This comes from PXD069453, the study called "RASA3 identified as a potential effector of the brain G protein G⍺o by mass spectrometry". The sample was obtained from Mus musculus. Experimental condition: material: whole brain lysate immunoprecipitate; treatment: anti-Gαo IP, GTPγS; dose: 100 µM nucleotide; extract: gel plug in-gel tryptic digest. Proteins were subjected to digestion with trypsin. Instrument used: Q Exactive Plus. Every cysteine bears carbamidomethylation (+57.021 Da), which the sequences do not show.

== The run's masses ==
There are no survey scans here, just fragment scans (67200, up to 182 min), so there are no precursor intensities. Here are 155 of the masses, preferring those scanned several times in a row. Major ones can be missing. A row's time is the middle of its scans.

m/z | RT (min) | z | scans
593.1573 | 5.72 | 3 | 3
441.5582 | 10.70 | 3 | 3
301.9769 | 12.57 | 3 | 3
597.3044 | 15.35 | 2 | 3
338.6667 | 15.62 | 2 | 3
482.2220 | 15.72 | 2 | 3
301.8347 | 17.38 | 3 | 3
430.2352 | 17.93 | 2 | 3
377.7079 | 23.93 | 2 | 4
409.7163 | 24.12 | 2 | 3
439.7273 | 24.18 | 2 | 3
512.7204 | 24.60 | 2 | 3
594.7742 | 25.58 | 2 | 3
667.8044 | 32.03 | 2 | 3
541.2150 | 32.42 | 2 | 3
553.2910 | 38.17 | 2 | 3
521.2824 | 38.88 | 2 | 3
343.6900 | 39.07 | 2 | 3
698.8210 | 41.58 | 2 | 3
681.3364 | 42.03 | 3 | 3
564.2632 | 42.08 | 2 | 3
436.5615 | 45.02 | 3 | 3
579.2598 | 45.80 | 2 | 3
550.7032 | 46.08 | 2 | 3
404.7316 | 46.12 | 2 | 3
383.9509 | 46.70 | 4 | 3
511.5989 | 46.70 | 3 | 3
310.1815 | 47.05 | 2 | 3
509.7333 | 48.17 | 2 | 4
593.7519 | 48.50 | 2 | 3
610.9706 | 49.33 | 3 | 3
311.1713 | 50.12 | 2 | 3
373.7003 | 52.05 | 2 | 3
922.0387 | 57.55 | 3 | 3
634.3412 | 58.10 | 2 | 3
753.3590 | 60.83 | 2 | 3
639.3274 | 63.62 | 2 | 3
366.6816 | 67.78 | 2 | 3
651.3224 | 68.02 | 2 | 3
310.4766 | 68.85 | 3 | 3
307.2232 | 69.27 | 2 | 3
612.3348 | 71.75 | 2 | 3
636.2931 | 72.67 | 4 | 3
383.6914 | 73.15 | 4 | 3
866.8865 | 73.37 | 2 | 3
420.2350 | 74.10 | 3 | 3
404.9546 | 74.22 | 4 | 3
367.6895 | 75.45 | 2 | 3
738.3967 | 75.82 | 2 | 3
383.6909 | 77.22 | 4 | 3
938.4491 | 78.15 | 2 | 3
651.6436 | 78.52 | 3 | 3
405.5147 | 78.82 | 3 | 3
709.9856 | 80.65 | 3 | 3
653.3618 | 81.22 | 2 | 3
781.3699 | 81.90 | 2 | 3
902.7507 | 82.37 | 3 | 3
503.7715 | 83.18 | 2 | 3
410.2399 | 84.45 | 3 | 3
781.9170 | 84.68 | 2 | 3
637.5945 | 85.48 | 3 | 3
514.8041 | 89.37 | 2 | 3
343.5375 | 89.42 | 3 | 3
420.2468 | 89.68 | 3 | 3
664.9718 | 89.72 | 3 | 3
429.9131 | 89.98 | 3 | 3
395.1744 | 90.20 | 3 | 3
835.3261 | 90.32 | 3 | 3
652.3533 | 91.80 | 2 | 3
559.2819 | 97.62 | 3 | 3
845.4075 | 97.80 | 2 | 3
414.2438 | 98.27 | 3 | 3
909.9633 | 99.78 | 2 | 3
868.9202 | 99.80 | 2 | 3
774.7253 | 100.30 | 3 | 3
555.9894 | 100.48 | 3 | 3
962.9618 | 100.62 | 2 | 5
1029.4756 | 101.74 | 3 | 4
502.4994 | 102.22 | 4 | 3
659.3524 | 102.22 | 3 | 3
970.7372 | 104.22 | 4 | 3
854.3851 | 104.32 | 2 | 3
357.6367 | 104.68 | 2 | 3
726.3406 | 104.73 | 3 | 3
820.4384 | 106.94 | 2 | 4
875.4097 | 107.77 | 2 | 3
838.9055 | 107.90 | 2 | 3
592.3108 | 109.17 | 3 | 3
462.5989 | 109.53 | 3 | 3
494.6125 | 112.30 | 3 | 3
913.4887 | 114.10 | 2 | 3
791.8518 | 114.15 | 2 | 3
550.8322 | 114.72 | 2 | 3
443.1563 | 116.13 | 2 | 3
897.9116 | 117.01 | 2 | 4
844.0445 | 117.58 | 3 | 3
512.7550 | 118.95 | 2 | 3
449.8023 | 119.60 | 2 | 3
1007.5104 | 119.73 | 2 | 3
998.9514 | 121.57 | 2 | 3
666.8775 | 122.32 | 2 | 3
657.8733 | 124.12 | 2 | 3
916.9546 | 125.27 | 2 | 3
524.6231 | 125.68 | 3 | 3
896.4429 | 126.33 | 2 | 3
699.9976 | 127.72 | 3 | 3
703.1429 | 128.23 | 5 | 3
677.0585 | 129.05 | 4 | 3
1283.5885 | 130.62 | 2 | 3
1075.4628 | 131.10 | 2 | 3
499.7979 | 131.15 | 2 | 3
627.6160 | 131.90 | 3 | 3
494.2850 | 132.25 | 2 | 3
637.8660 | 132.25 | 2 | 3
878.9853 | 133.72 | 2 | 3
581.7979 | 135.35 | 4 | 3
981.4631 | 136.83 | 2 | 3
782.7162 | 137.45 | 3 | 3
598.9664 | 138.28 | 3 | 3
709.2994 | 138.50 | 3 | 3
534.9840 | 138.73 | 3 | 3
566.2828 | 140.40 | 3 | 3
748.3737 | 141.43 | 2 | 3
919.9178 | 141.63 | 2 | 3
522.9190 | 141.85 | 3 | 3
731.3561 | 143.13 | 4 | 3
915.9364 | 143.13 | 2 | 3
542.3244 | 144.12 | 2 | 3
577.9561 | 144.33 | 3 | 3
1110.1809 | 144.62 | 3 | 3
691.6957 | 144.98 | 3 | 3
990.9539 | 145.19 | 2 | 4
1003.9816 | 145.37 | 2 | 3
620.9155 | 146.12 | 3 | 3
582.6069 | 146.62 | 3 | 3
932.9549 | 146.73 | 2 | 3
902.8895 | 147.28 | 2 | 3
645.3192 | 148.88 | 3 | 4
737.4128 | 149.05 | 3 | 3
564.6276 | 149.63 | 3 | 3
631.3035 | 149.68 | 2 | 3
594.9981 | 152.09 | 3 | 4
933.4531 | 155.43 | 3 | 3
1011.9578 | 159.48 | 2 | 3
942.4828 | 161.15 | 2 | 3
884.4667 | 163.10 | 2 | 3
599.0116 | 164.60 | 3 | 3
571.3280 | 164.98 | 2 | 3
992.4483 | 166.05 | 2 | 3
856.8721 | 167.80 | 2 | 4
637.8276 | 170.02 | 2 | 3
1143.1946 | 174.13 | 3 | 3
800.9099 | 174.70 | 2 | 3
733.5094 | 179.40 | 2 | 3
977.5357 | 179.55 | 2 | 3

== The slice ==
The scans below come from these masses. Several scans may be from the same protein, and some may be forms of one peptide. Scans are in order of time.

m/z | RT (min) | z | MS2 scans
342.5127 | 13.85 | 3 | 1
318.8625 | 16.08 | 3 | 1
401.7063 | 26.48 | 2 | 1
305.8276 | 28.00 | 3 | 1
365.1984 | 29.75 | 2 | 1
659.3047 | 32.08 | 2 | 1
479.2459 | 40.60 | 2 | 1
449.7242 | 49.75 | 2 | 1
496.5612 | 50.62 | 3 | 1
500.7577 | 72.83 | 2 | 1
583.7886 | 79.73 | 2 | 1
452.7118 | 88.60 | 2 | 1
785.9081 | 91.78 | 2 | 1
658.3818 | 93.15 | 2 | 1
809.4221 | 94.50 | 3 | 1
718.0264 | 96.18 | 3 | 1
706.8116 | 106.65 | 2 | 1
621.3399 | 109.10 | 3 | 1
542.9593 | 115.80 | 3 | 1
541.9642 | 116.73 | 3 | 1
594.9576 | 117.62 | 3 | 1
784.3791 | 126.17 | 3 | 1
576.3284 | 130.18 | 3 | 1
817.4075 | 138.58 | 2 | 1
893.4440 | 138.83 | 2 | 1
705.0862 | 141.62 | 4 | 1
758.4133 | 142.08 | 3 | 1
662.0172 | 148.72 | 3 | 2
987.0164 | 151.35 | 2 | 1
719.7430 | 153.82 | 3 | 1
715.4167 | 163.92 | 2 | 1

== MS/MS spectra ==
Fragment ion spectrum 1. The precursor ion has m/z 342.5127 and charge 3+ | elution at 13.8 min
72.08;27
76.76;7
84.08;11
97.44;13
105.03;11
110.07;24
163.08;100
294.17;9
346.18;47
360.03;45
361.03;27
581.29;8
Leading candidate: RHEASVGGGR
Posterior probability: 90%
Fragment annotation: 346.18 = y(4)+, 294.17 = b(2)+, 581.29 = b(5)+, 72.08 = imm V, 110.07 = imm H

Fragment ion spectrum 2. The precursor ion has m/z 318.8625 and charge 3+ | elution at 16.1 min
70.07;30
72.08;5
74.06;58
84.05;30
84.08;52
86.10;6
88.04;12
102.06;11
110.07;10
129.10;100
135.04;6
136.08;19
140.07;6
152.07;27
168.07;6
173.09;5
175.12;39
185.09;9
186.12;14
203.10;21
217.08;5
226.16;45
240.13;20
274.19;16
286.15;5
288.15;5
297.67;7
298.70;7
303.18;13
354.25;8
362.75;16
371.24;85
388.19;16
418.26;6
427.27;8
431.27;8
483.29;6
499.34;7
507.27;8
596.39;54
Leading candidate: TEKPKPVR
Posterior probability: 99%
Fragment annotation: 175.12 = y(1)+, 274.19 = y(2)+, 371.24 = y(3)+, 186.12 = y(3)++, 499.34 = y(4)+, 596.39 = y(5)+, 298.70 = y(5)++, 362.75 = y(6)++, 427.27 = y(7)++, 418.26 = y(7)-H2O++, 74.06 = a(1)+, 203.10 = a(2)+, 226.16 = KP internal, 354.25 = KPK internal, 483.29 = EKPK internal, 70.07 = imm P, 72.08 = imm V, 84.05 = imm E-H2O, 84.08 = imm K-NH3, 102.06 = imm E

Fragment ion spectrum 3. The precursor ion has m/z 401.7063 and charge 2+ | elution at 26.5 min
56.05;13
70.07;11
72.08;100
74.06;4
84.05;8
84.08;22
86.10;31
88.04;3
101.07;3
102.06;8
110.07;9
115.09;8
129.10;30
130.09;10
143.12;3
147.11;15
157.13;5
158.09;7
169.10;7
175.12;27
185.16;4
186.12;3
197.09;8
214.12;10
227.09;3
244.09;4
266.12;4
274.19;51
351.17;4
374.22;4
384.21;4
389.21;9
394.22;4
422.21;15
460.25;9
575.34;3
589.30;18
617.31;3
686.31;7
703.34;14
Leading candidate: VNEADVR
Posterior probability: 99%
Fragment annotation: 175.12 = y(1)+, 274.19 = y(2)+, 389.21 = y(3)+, 460.25 = y(4)+, 589.30 = y(5)+, 703.34 = y(6)+, 214.12 = b(2)+, 158.09 = y(1)-NH3+, 686.31 = y(6)-NH3+, 197.09 = b(2)-NH3+, 186.12 = a(2)+, 244.09 = NE internal, 72.08 = imm V, 84.05 = imm E-H2O, 88.04 = imm D, 102.06 = imm E

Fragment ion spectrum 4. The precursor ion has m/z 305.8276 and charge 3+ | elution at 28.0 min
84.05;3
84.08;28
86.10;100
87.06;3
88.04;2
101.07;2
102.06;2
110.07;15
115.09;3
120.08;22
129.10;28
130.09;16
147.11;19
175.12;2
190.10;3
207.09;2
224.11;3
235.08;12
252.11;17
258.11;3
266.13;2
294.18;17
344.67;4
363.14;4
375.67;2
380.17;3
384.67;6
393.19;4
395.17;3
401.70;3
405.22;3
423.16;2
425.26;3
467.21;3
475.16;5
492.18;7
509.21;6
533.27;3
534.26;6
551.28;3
Leading candidate: LNHQEFK
Posterior probability: 99%
Fragment annotation: 147.11 = y(1)+, 294.18 = y(2)+, 551.28 = y(4)+, 344.67 = y(5)++, 401.70 = y(6)++, 129.10 = y(1)-H2O+, 130.09 = y(1)-NH3+, 405.22 = y(3)-H2O+, 533.27 = y(4)-H2O+, 534.26 = y(4)-NH3+, 393.19 = y(6)-NH3++, 224.11 = NH-CO internal, 252.11 = NH internal, 258.11 = QE internal, 266.13 = HQ internal, 380.17 = NHQ internal, 395.17 = HQE internal, 509.21 = NHQE internal, 84.05 = imm E-H2O, 84.08 = imm K-NH3, 86.10 = imm L/I, 87.06 = imm N, 101.07 = imm Q, 102.06 = imm E, 110.07 = imm H, 120.08 = imm F

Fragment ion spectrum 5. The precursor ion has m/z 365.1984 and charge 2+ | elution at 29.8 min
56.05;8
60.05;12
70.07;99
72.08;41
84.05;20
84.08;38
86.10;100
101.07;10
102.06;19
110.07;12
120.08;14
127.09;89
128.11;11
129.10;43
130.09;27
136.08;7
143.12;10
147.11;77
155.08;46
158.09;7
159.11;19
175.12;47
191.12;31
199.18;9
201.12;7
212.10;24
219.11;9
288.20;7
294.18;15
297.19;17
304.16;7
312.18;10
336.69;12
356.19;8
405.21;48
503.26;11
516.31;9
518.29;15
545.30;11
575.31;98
Leading candidate: GPGITER
Posterior probability: 98%
Fragment annotation: 175.12 = y(1)+, 304.16 = y(2)+, 405.21 = y(3)+, 518.29 = y(4)+, 575.31 = y(5)+, 336.69 = y(6)++, 155.08 = b(2)+, 212.10 = b(3)+, 158.09 = y(1)-NH3+, 127.09 = a(2)+, 356.19 = parent-H2O++, 70.07 = imm P, 84.05 = imm E-H2O, 86.10 = imm L/I, 102.06 = imm E

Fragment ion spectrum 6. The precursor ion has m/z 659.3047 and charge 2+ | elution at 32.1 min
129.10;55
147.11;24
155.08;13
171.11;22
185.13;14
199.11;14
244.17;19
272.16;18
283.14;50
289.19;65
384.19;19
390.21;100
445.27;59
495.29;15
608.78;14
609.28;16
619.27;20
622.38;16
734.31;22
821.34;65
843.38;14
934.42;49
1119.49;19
Leading candidate: TPGQLSDNN(+0.98)SRQ
Posterior probability: 95%
Fragment annotation: 390.21 = y(3)+, 619.27 = y(5)+, 734.31 = y(6)+, 821.34 = y(7)+, 934.42 = y(8)+, 1119.49 = y(10)+, 608.78 = y(11)++, 199.11 = b(2)+, 384.19 = b(4)+, 171.11 = a(2)+, 155.08 = PG internal, 283.14 = PGQ internal, 609.28 = y(11)++ isotope

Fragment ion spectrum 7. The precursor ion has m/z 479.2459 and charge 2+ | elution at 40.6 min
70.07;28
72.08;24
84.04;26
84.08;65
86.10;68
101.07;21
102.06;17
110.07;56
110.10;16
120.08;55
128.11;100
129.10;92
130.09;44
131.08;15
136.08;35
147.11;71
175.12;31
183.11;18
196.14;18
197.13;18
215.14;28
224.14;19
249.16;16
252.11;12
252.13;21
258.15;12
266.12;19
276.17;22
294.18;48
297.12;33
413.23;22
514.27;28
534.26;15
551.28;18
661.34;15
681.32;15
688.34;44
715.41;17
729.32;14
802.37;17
Relative to scan 4, this peptide measures about 42.02 Da heavier. Recurring here: that scan's y(1)+, y(2)+ and y(4)+.
Leading candidate: (+42.01)-LNHQEFK
Posterior probability: 90%
Fragment annotation: 147.11 = y(1)+, 294.18 = y(2)+, 551.28 = y(4)+, 688.34 = y(5)+, 129.10 = y(1)-H2O+, 130.09 = y(1)-NH3+, 276.17 = y(2)-H2O+, 534.26 = y(4)-NH3+, 252.13 = b(2)-H2O+, 128.11 = a(1)+, 252.11 = NH internal, 266.12 = HQ internal, 84.04 = imm E-H2O, 84.08 = imm K-NH3, 86.10 = imm L/I, 101.07 = imm Q, 102.06 = imm E, 110.07 = imm H, 120.08 = imm F

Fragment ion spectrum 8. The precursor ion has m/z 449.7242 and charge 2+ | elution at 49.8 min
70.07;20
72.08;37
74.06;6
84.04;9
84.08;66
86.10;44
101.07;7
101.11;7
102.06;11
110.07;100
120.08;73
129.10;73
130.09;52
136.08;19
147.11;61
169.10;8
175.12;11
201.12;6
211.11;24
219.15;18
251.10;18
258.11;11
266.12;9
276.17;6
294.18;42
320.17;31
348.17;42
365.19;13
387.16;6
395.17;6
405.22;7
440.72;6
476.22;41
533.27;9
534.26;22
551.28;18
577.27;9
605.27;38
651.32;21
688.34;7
Against scan 4, the neutral mass is about 17.03 Da lighter. Recurring here: that scan's y(1)+, y(2)+ and y(4)+.
Leading candidate: LN(-17.03)HQEFK
Posterior probability: 75%
Fragment annotation: 147.11 = y(1)+, 294.18 = y(2)+, 551.28 = y(4)+, 688.34 = y(5)+, 211.11 = b(2)+, 348.17 = b(3)+, 476.22 = b(4)+, 605.27 = b(5)+, 129.10 = y(1)-H2O+, 130.09 = y(1)-NH3+, 276.17 = y(2)-H2O+, 533.27 = y(4)-H2O+, 534.26 = y(4)-NH3+, 320.17 = a(3)+, 577.27 = a(5)+, 440.72 = parent-H2O++, 258.11 = QE internal, 266.12 = HQ internal, 395.17 = HQE internal, 84.04 = imm E-H2O, 84.08 = imm K-NH3, 86.10 = imm L/I, 101.07 = imm Q, 101.11 = imm K, 102.06 = imm E, 110.07 = imm H, 120.08 = imm F

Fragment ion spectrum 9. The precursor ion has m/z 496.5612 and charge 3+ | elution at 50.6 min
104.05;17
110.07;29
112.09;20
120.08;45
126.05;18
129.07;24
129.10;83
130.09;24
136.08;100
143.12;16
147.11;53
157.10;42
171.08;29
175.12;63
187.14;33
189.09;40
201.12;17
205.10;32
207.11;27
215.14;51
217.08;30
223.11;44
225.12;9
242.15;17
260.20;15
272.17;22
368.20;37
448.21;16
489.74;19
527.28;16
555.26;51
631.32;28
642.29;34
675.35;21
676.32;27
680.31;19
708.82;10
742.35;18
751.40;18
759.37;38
Leading candidate: AGSYMQDYGSRPR
Posterior probability: 99%
Fragment annotation: 175.12 = y(1)+, 272.17 = y(2)+, 368.20 = y(6)++, 489.74 = y(8)++, 555.26 = y(9)++, 680.31 = y(11)++, 708.82 = y(12)++, 129.07 = b(2)+, 104.05 = imm M, 112.09 = imm R-NH3, 136.08 = imm Y

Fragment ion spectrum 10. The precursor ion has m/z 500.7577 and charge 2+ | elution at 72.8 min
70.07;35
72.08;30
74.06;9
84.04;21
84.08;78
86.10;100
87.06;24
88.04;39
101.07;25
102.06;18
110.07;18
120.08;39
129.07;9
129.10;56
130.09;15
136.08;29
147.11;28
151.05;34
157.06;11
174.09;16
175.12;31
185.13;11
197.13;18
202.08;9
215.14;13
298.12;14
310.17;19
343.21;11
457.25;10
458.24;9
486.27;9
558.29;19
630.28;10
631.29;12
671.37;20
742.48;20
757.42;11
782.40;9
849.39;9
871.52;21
Leading candidate: NSQLTFYK
Posterior probability: 99%
Fragment annotation: 147.11 = y(1)+, 310.17 = y(2)+, 457.25 = y(3)+, 558.29 = y(4)+, 671.37 = y(5)+, 202.08 = b(2)+, 129.10 = y(1)-H2O+, 130.09 = y(1)-NH3+, 782.40 = y(6)-NH3+, 87.06 = a(1)+, 174.09 = a(2)+, 74.06 = imm T, 84.04 = imm Q-NH3, 84.08 = imm K-NH3, 86.10 = imm L/I, 101.07 = imm Q, 120.08 = imm F, 136.08 = imm Y

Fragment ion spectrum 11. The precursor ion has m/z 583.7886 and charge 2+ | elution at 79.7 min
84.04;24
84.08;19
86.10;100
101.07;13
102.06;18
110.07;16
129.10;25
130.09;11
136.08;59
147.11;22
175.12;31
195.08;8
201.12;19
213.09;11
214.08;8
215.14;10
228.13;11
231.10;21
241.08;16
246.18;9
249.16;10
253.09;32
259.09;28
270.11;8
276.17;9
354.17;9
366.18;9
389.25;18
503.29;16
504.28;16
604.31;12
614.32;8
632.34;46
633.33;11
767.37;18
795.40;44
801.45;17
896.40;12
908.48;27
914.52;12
Leading candidate: EELYQN(+0.98)LTR
Posterior probability: 65%
Other candidates: EELYQ(+0.98)NLTR [35%]
Localization is not certain.
Fragment annotation for the leading candidate: 175.12 = y(1)+, 276.17 = y(2)+, 389.25 = y(3)+, 504.28 = y(4)+, 632.34 = y(5)+, 795.40 = y(6)+, 908.48 = y(7)+, 259.09 = b(2)+, 614.32 = y(5)-H2O+, 241.08 = b(2)-H2O+, 354.17 = b(3)-H2O+, 102.06 = a(1)+, 231.10 = a(2)+, 215.14 = LT internal, 84.04 = imm E-H2O, 86.10 = imm L/I, 101.07 = imm Q, 136.08 = imm Y

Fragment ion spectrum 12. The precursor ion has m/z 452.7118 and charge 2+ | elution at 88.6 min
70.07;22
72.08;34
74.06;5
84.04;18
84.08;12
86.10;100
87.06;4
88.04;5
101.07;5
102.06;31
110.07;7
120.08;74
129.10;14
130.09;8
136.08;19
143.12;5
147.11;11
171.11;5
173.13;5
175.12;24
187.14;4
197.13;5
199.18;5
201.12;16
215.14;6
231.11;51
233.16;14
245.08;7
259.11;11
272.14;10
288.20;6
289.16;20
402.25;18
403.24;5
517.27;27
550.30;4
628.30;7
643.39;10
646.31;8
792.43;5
Leading candidate: (-17.03)-QFEDLNR
Posterior probability: 99%
Fragment annotation: 175.12 = y(1)+, 289.16 = y(2)+, 402.25 = y(3)+, 517.27 = y(4)+, 646.31 = y(5)+, 259.11 = b(2)+, 272.14 = y(2)-NH3+, 628.30 = y(5)-H2O+, 84.04 = a(1)+, 231.11 = a(2)+, 245.08 = ED internal, 86.10 = imm L/I, 87.06 = imm N, 88.04 = imm D, 101.07 = imm Q, 102.06 = imm E, 120.08 = imm F

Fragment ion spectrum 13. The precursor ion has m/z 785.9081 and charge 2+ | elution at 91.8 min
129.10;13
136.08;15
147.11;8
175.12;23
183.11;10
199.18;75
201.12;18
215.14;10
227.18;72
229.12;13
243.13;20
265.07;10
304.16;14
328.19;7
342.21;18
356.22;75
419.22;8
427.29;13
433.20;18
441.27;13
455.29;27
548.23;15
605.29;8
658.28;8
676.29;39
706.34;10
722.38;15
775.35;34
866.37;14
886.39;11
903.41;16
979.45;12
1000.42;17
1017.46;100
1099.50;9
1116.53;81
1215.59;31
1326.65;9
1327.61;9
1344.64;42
Leading candidate: ILEVVNQVQDEER
Posterior probability: 99%
Fragment annotation: 175.12 = y(1)+, 304.16 = y(2)+, 433.20 = y(3)+, 548.23 = y(4)+, 676.29 = y(5)+, 775.35 = y(6)+, 903.41 = y(7)+, 1017.46 = y(8)+, 1116.53 = y(9)+, 1215.59 = y(10)+, 1344.64 = y(11)+, 227.18 = b(2)+, 356.22 = b(3)+, 455.29 = b(4)+, 658.28 = y(5)-H2O+, 886.39 = y(7)-NH3+, 1000.42 = y(8)-NH3+, 1099.50 = y(9)-NH3+, 1327.61 = y(11)-NH3+, 199.18 = a(2)+, 427.29 = a(4)+, 201.12 = EV-CO internal, 215.14 = LE-CO internal, 229.12 = EV internal, 243.13 = LE internal, 328.19 = EVV internal, 441.27 = LEVV internal

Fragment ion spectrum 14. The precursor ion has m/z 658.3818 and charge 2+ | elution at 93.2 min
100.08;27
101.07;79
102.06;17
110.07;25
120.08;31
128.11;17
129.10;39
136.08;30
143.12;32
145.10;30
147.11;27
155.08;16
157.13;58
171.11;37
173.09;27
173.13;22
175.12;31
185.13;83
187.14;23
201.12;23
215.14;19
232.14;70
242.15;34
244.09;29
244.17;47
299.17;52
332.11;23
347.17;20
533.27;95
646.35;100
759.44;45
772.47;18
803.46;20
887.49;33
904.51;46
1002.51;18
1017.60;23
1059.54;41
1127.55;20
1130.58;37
Leading candidate: GLQITTTAAQIAK
Posterior probability: 90%
Fragment annotation: 147.11 = y(1)+, 803.46 = y(8)+, 904.51 = y(9)+, 1017.60 = y(10)+, 171.11 = b(2)+, 299.17 = b(3)+, 129.10 = y(1)-H2O+, 201.12 = y(2)-NH3+, 887.49 = y(9)-NH3+, 143.12 = a(2)+, 101.07 = imm Q

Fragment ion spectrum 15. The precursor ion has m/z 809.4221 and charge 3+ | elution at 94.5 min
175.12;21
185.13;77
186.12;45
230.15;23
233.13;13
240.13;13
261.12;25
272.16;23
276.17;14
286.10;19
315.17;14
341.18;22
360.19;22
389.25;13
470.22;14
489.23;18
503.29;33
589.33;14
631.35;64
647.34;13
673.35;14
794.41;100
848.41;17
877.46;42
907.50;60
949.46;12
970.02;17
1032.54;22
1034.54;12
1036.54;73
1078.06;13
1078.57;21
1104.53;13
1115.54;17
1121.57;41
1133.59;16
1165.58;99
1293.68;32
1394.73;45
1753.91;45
Leading candidate: ALSSEGKPYVTKEELYQNLTR
Posterior probability: 99%
Fragment annotation: 175.12 = y(1)+, 276.17 = y(2)+, 389.25 = y(3)+, 503.29 = y(4)+, 631.35 = y(5)+, 794.41 = y(6)+, 907.50 = y(7)+, 1036.54 = y(8)+, 1165.58 = y(9)+, 1293.68 = y(10)+, 647.34 = y(10)++, 1394.73 = y(11)+, 1753.91 = y(14)+, 877.46 = y(14)++, 970.02 = y(16)++, 1034.54 = y(17)++, 1078.06 = y(18)++, 1121.57 = y(19)++, 185.13 = b(2)+, 272.16 = b(3)+, 673.35 = b(7)+, 1032.54 = b(10)+, 1133.59 = b(11)+, 186.12 = y(3)-H2O++, 341.18 = b(4)-H2O+, 470.22 = b(5)-H2O+, 230.15 = TK internal, 233.13 = PY-CO internal, 261.12 = PY internal, 315.17 = EGK internal, 360.19 = PYV internal, 589.33 = PYVTK internal, 1078.57 = y(18)++ isotope

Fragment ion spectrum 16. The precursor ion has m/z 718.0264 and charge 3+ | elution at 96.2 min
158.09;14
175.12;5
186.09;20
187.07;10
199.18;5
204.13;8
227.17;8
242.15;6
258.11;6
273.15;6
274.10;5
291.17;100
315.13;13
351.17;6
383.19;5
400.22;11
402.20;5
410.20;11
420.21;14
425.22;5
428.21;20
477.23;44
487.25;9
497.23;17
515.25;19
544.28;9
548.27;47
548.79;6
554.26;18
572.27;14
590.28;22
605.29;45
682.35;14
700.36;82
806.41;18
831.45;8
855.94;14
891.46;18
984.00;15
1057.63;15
Leading candidate: NAGQAVTIVAQYRPEEYSR
Posterior probability: 90%
Fragment annotation: 175.12 = y(1)+, 554.26 = y(4)+, 806.41 = y(13)++, 855.94 = y(14)++, 891.46 = y(15)++, 984.00 = y(17)++, 186.09 = b(2)+, 605.29 = y(9)-H2O++, 158.09 = a(2)+, 400.22 = QAVT internal

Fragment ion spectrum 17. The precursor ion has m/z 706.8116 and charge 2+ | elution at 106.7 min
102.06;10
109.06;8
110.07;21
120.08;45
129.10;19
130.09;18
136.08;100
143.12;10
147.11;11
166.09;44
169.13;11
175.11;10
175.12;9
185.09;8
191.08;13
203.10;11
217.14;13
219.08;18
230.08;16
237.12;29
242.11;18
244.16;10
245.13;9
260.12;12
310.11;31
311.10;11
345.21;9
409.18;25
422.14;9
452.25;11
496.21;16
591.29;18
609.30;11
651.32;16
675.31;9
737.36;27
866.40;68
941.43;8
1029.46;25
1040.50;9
Leading candidate: DGHVSLQEYM(+15.99)AF
Posterior probability: 99%
Fragment annotation: 166.09 = y(1)+, 237.12 = y(2)+, 310.11 = b(3)+, 409.18 = b(4)+, 496.21 = b(5)+, 609.30 = b(6)+, 737.36 = b(7)+, 866.40 = b(8)+, 1029.46 = b(9)+, 591.29 = b(6)-H2O+, 191.08 = M(+15.99)A-CO internal, 219.08 = M(+15.99)A internal, 311.10 = YM(+15.99) internal, 102.06 = imm E, 110.07 = imm H, 120.08 = imm F, 136.08 = imm Y

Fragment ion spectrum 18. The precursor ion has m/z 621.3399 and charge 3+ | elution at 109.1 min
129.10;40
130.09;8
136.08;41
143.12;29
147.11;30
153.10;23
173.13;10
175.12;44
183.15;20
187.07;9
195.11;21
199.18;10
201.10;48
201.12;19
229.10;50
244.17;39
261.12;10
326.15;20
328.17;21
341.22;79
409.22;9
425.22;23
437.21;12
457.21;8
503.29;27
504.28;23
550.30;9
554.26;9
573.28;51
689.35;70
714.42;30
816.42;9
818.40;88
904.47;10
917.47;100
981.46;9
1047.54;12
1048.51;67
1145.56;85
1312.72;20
Leading candidate: IGELHPSLAETPLYPPK
Posterior probability: 90%
Fragment annotation: 147.11 = y(1)+, 244.17 = y(2)+, 341.22 = y(3)+, 504.28 = y(4)+, 714.42 = y(6)+, 1312.72 = y(12)+, 550.30 = b(5)+, 1047.54 = b(10)+, 129.10 = y(1)-H2O+, 130.09 = y(1)-NH3+, 153.10 = b(2)-H2O+, 143.12 = a(2)+, 437.21 = GELH internal, 136.08 = imm Y

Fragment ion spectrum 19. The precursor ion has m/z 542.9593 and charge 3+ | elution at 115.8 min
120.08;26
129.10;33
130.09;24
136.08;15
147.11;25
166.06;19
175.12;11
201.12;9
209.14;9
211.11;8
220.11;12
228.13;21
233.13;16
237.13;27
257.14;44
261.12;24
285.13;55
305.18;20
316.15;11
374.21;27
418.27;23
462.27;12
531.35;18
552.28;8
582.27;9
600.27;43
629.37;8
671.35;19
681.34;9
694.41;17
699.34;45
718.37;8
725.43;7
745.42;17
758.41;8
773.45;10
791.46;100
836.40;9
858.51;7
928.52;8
Leading candidate: HFSLDVHPYILGTK
Posterior probability: 99%
Fragment annotation: 147.11 = y(1)+, 305.18 = y(3)+, 418.27 = y(4)+, 531.35 = y(5)+, 694.41 = y(6)+, 791.46 = y(7)+, 928.52 = y(8)+, 285.13 = b(2)+, 600.27 = b(5)+, 699.34 = b(6)+, 836.40 = b(7)+, 129.10 = y(1)-H2O+, 130.09 = y(1)-NH3+, 201.12 = y(4)-NH3++, 773.45 = y(7)-H2O+, 582.27 = b(5)-H2O+, 681.34 = b(6)-H2O+, 257.14 = a(2)+, 671.35 = a(6)+, 209.14 = VH-CO internal, 233.13 = PY-CO internal, 237.13 = VH internal, 261.12 = PY internal, 316.15 = SLD internal, 374.21 = PYI internal, 120.08 = imm F, 136.08 = imm Y

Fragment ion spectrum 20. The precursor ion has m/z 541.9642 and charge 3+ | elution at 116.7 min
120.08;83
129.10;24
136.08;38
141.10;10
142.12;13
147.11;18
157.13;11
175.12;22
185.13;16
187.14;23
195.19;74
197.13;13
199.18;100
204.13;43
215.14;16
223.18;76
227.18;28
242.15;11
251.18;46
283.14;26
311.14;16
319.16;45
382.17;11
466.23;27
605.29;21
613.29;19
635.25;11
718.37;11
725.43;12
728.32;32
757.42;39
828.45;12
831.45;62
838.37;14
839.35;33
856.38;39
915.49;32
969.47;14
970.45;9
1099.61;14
Leading candidate: LTFYALSAPEKLDR
Posterior probability: 90%
Fragment annotation: 175.12 = y(1)+, 757.42 = y(6)+, 828.45 = y(7)+, 915.49 = y(8)+, 1099.61 = y(10)+, 215.14 = b(2)+, 197.13 = b(2)-H2O+, 187.14 = a(2)+, 382.17 = FYA internal, 120.08 = imm F, 136.08 = imm Y

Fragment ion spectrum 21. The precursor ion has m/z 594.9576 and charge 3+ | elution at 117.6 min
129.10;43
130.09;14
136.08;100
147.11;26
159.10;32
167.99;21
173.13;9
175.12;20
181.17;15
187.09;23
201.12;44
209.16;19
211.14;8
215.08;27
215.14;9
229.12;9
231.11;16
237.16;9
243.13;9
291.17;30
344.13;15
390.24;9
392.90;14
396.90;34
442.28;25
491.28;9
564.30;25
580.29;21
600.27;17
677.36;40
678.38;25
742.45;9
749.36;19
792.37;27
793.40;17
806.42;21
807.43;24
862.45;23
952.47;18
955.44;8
Leading candidate: EKYFLFYDGETVSGK
Posterior probability: 99%
Fragment annotation: 147.11 = y(1)+, 291.17 = y(3)+, 390.24 = y(4)+, 491.28 = y(5)+, 792.37 = y(8)+, 955.44 = y(9)+, 129.10 = y(1)-H2O+, 130.09 = y(1)-NH3+, 136.08 = imm Y

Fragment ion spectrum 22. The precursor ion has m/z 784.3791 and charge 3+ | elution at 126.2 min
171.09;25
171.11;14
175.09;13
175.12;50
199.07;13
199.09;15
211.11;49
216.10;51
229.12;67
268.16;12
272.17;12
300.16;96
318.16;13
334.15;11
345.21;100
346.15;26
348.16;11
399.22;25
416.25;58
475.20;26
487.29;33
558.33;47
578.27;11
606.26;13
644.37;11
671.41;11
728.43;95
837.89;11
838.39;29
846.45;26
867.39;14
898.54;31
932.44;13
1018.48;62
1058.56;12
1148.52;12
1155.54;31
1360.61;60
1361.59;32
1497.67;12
Leading candidate: SQEGGFLSQTEECGLGLAAAPTK
Posterior probability: 90%
Fragment annotation: 345.21 = y(3)+, 416.25 = y(4)+, 487.29 = y(5)+, 558.33 = y(6)+, 671.41 = y(7)+, 728.43 = y(8)+, 898.54 = y(10)+, 1058.56 = y(11)+, 216.10 = b(2)+, 606.26 = b(6)+, 399.22 = y(4)-NH3+, 199.07 = b(2)-NH3+

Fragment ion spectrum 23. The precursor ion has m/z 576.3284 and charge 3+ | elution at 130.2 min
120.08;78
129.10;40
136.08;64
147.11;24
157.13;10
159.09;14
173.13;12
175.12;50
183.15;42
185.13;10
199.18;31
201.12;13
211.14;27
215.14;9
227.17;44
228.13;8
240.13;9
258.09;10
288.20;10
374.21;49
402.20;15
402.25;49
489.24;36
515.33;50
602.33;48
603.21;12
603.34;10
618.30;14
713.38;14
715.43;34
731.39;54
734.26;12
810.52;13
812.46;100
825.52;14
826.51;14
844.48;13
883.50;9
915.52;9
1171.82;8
Leading candidate: KTATDTLIAPLLDAGAR
Posterior probability: 99%
Fragment annotation: 175.12 = y(1)+, 374.21 = y(4)+, 489.24 = y(5)+, 602.33 = y(6)+, 812.46 = y(8)+, 883.50 = y(9)+, 618.30 = b(6)+, 731.39 = b(7)+, 844.48 = b(8)+, 915.52 = b(9)+, 713.38 = b(7)-H2O+

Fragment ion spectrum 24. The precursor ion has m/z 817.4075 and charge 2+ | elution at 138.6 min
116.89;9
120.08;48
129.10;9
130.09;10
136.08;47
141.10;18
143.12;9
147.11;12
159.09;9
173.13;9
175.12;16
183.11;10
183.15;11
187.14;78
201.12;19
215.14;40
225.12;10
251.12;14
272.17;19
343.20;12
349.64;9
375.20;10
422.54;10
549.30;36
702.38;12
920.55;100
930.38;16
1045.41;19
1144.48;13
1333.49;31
Leading candidate: no reliable match

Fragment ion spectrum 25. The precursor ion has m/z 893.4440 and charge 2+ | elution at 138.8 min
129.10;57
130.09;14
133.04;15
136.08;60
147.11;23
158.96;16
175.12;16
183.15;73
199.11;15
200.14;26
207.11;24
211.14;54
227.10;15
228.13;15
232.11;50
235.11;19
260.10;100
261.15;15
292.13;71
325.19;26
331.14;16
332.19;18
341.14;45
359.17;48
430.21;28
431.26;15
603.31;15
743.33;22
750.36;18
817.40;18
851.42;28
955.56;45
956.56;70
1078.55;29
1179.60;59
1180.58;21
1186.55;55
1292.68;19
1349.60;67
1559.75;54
Leading candidate: YAGMALTNLTFGDVANK
Posterior probability: 99%
Fragment annotation: 147.11 = y(1)+, 261.15 = y(2)+, 332.19 = y(3)+, 431.26 = y(4)+, 603.31 = y(6)+, 750.36 = y(7)+, 851.42 = y(8)+, 1078.55 = y(10)+, 1179.60 = y(11)+, 1292.68 = y(12)+, 235.11 = b(2)+, 292.13 = b(3)+, 129.10 = y(1)-H2O+, 130.09 = y(1)-NH3+, 207.11 = a(2)+, 260.10 = AGM internal, 331.14 = AGMA internal, 136.08 = imm Y

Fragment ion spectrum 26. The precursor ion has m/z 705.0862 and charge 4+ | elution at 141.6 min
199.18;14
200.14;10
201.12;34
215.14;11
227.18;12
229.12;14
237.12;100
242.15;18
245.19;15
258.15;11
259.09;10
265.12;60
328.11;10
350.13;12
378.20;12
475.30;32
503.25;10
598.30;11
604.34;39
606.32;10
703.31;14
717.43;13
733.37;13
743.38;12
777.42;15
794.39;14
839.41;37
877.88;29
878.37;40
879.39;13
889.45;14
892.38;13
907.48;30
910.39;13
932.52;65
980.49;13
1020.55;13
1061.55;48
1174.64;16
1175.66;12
Leading candidate: TYLLDGSCMVEESGTLESQLEATKR
Posterior probability: 90%
Fragment annotation: 475.30 = y(4)+, 604.34 = y(5)+, 717.43 = y(6)+, 932.52 = y(8)+, 1061.55 = y(9)+, 1174.64 = y(10)+, 839.41 = y(15)++, 265.12 = b(2)+, 378.20 = b(3)+, 606.32 = b(5)+, 910.39 = b(8)+, 892.38 = b(8)-H2O+, 237.12 = a(2)+, 199.18 = LL-CO internal, 201.12 = LD-CO internal, 215.14 = TL internal, 227.18 = LL internal, 229.12 = LD internal, 242.15 = QL internal, 259.09 = EE internal

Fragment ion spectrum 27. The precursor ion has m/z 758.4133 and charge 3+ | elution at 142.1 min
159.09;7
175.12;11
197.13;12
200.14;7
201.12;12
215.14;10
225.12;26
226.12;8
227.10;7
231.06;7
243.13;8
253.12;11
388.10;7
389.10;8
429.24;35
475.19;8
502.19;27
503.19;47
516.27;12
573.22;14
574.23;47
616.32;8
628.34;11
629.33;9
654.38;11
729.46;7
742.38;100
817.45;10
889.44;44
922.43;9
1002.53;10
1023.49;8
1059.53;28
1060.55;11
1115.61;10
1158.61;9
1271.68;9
Leading candidate: KSLDPLYNQVLLFPESPQGK
Posterior probability: 90%
Fragment annotation: 429.24 = y(4)+, 516.27 = y(5)+, 742.38 = y(7)+, 889.44 = y(8)+, 1002.53 = y(9)+, 1115.61 = y(10)+, 654.38 = b(6)+, 817.45 = b(7)+, 1059.53 = b(9)+, 1158.61 = b(10)+, 1271.68 = b(11)+, 201.12 = SL internal, 226.12 = PQ internal, 227.10 = PE internal

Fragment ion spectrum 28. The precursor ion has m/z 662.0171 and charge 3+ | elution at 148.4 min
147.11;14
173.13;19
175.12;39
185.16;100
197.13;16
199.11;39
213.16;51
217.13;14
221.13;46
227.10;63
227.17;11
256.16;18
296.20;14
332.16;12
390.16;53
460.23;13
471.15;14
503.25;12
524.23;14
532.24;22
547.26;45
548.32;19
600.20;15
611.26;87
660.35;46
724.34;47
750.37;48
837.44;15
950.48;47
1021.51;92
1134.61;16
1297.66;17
Leading candidate: VLTFPEYIASLSDSGTKR
Posterior probability: 90%
Fragment annotation: 175.12 = y(1)+, 548.32 = y(5)+, 750.37 = y(7)+, 950.48 = y(9)+, 1021.51 = y(10)+, 1134.61 = y(11)+, 1297.66 = y(12)+, 213.16 = b(2)+, 296.20 = b(3)-H2O+, 185.16 = a(2)+, 199.11 = PE-CO internal, 227.10 = PE internal, 390.16 = PEY internal, 503.25 = PEYI internal

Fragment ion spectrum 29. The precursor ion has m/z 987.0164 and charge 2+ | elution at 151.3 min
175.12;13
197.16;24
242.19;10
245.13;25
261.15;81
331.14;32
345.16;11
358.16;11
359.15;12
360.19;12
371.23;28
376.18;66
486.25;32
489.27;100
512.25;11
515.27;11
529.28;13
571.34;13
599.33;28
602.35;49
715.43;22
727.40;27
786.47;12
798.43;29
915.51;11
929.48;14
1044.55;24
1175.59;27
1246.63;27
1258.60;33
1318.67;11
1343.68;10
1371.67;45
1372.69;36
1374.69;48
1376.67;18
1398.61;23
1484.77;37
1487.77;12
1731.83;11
Leading candidate: KIEDLGAAMEEALILDNK
Posterior probability: 99%
Fragment annotation: 261.15 = y(2)+, 376.18 = y(3)+, 489.27 = y(4)+, 602.35 = y(5)+, 715.43 = y(6)+, 786.47 = y(7)+, 915.51 = y(8)+, 1044.55 = y(9)+, 1175.59 = y(10)+, 1246.63 = y(11)+, 1374.69 = y(13)+, 1487.77 = y(14)+, 1731.83 = y(16)+, 242.19 = b(2)+, 371.23 = b(3)+, 486.25 = b(4)+, 599.33 = b(5)+, 727.40 = b(7)+, 798.43 = b(8)+, 929.48 = b(9)+, 1258.60 = b(12)+, 1371.67 = b(13)+, 1484.77 = b(14)+, 359.15 = y(3)-NH3+, 571.34 = a(5)+, 1343.68 = a(13)+, 331.14 = GAAM internal, 358.16 = IED internal

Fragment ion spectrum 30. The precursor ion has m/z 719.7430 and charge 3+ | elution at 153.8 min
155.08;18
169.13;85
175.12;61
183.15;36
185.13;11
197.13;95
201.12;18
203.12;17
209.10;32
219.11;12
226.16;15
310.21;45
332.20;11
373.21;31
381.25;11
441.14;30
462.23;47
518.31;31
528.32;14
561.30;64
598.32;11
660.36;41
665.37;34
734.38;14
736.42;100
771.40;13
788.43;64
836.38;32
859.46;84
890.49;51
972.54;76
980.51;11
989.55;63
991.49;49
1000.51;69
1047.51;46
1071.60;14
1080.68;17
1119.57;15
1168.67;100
Leading candidate: AHPLVFAPGVPVIAQVVGTER
Posterior probability: 99%
Fragment annotation: 175.12 = y(1)+, 462.23 = y(4)+, 561.30 = y(5)+, 660.36 = y(6)+, 788.43 = y(7)+, 859.46 = y(8)+, 972.54 = y(9)+, 1071.60 = y(10)+, 1168.67 = y(11)+, 209.10 = b(2)+, 518.31 = b(5)+, 665.37 = b(6)+, 736.42 = b(7)+, 890.49 = b(9)+, 989.55 = b(10)+, 771.40 = y(7)-NH3+, 155.08 = PG internal, 169.13 = VP-CO internal, 185.13 = IA internal, 197.13 = VP internal, 219.11 = FA internal, 310.21 = PLV internal, 381.25 = PVIA internal, 528.32 = PLVFA internal

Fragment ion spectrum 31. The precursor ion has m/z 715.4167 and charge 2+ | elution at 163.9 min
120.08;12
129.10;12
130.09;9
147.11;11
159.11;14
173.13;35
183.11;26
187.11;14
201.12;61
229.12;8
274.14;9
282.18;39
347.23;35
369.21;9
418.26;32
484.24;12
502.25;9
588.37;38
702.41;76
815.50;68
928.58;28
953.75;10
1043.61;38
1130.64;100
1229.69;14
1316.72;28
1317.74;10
Leading candidate: ISVSDLINGIASLK
Posterior probability: 99%
Fragment annotation: 147.11 = y(1)+, 347.23 = y(3)+, 418.26 = y(4)+, 588.37 = y(6)+, 702.41 = y(7)+, 815.50 = y(8)+, 928.58 = y(9)+, 1043.61 = y(10)+, 1130.64 = y(11)+, 1229.69 = y(12)+, 1316.72 = y(13)+, 201.12 = b(2)+, 502.25 = b(5)+, 129.10 = y(1)-H2O+, 130.09 = y(1)-NH3+, 183.11 = b(2)-H2O+, 282.18 = b(3)-H2O+, 369.21 = b(4)-H2O+, 484.24 = b(5)-H2O+, 173.13 = a(2)+, 159.11 = SV-CO internal, 187.11 = SV internal, 229.12 = DL internal, 274.14 = SVS internal

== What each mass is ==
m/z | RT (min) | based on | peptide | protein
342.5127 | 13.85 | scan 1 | RHEASVGGGR | Mlf2
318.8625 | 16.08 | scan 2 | TEKPKPVR | Panx2
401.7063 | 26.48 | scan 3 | VNEADVR | Dlg1
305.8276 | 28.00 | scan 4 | LNHQEFK | Sptan1
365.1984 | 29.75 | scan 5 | GPGITER | Panx2
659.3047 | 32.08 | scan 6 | TPGQLSDNN(+0.98)SRQ | Vps26b
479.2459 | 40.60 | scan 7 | (+42.01)-LNHQEFK | Sptan1
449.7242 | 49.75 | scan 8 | LN(-17.03)HQEFK (uncertain) | Sptan1, if the peptide is right
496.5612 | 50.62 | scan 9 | AGSYMQDYGSRPR | Hap1
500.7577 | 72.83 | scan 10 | NSQLTFYK | Sptb
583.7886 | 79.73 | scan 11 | EELYQN(+0.98)LTR (site uncertain) | Sptan1
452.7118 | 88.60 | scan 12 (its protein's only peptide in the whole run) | (-17.03)-QFEDLNR | Gnai3 (or a close relative) (rests on one peptide)
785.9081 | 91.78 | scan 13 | ILEVVNQVQDEER | Endod1
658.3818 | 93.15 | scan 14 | GLQITTTAAQIAK | Apc
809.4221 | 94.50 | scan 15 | ALSSEGKPYVTKEELYQNLTR | Sptan1
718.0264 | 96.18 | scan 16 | NAGQAVTIVAQYRPEEYSR | Dlg1
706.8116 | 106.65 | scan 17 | DGHVSLQEYM(+15.99)AF | Sptan1
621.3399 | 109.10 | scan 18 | IGELHPSLAETPLYPPK | Lrrc7
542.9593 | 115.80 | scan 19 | HFSLDVHPYILGTK | Panx2
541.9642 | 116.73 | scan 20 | LTFYALSAPEKLDR | Efr3b
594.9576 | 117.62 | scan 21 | EKYFLFYDGETVSGK | Vps26b
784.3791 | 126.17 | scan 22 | SQEGGFLSQTEECGLGLAAAPTK | Panx2
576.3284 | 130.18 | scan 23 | KTATDTLIAPLLDAGAR | Panx2
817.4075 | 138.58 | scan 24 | unknown | -
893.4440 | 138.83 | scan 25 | YAGMALTNLTFGDVANK | Apc
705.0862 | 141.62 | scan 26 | TYLLDGSCMVEESGTLESQLEATKR | Sptan1
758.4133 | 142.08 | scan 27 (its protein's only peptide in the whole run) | KSLDPLYNQVLLFPESPQGK | Rims4 (rests on one peptide)
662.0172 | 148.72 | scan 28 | VLTFPEYIASLSDSGTKR | Astn1
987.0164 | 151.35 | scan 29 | KIEDLGAAMEEALILDNK | Sptan1
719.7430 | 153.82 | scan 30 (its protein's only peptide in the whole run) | AHPLVFAPGVPVIAQVVGTER | Pld2 (rests on one peptide)
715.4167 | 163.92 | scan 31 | ISVSDLINGIASLK | Cd47

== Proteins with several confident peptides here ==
- Scans 2, 5, 19, 22 and 23: 5 peptides of Pannexin-2 (Panx2, Q6IMP4). These scans cover residues 184-190, 458-465, 467-483, 512-525 and 541-563 of its 677 residues.
- Scans 3 and 16: 2 peptides of Disks large homolog 1 (Dlg1, Q811D0). These scans cover residues 279-285 and 534-552 of its 905 residues.
- Scans 4, 7, 11, 15, 17, 26 and 29: 6 peptides of Spectrin alpha chain, non-erythrocytic 1 (Sptan1, P16546). These scans cover residues 2226-2250, 2264-2281, 2343-2349, 2383-2394 and 2415-2435 of its 2472 residues. Scan 8 may belong here too.
- Scans 6 and 21: 2 peptides of Vacuolar protein sorting-associated protein 26B (Vps26b, Q8C0E2). These scans cover residues 35-49 and 325-336 of its 336 residues.
- Scans 14 and 25: 2 peptides of Adenomatous polyposis coli protein (Apc, Q61315). These scans cover residues 498-514 and 875-887 of its 2845 residues.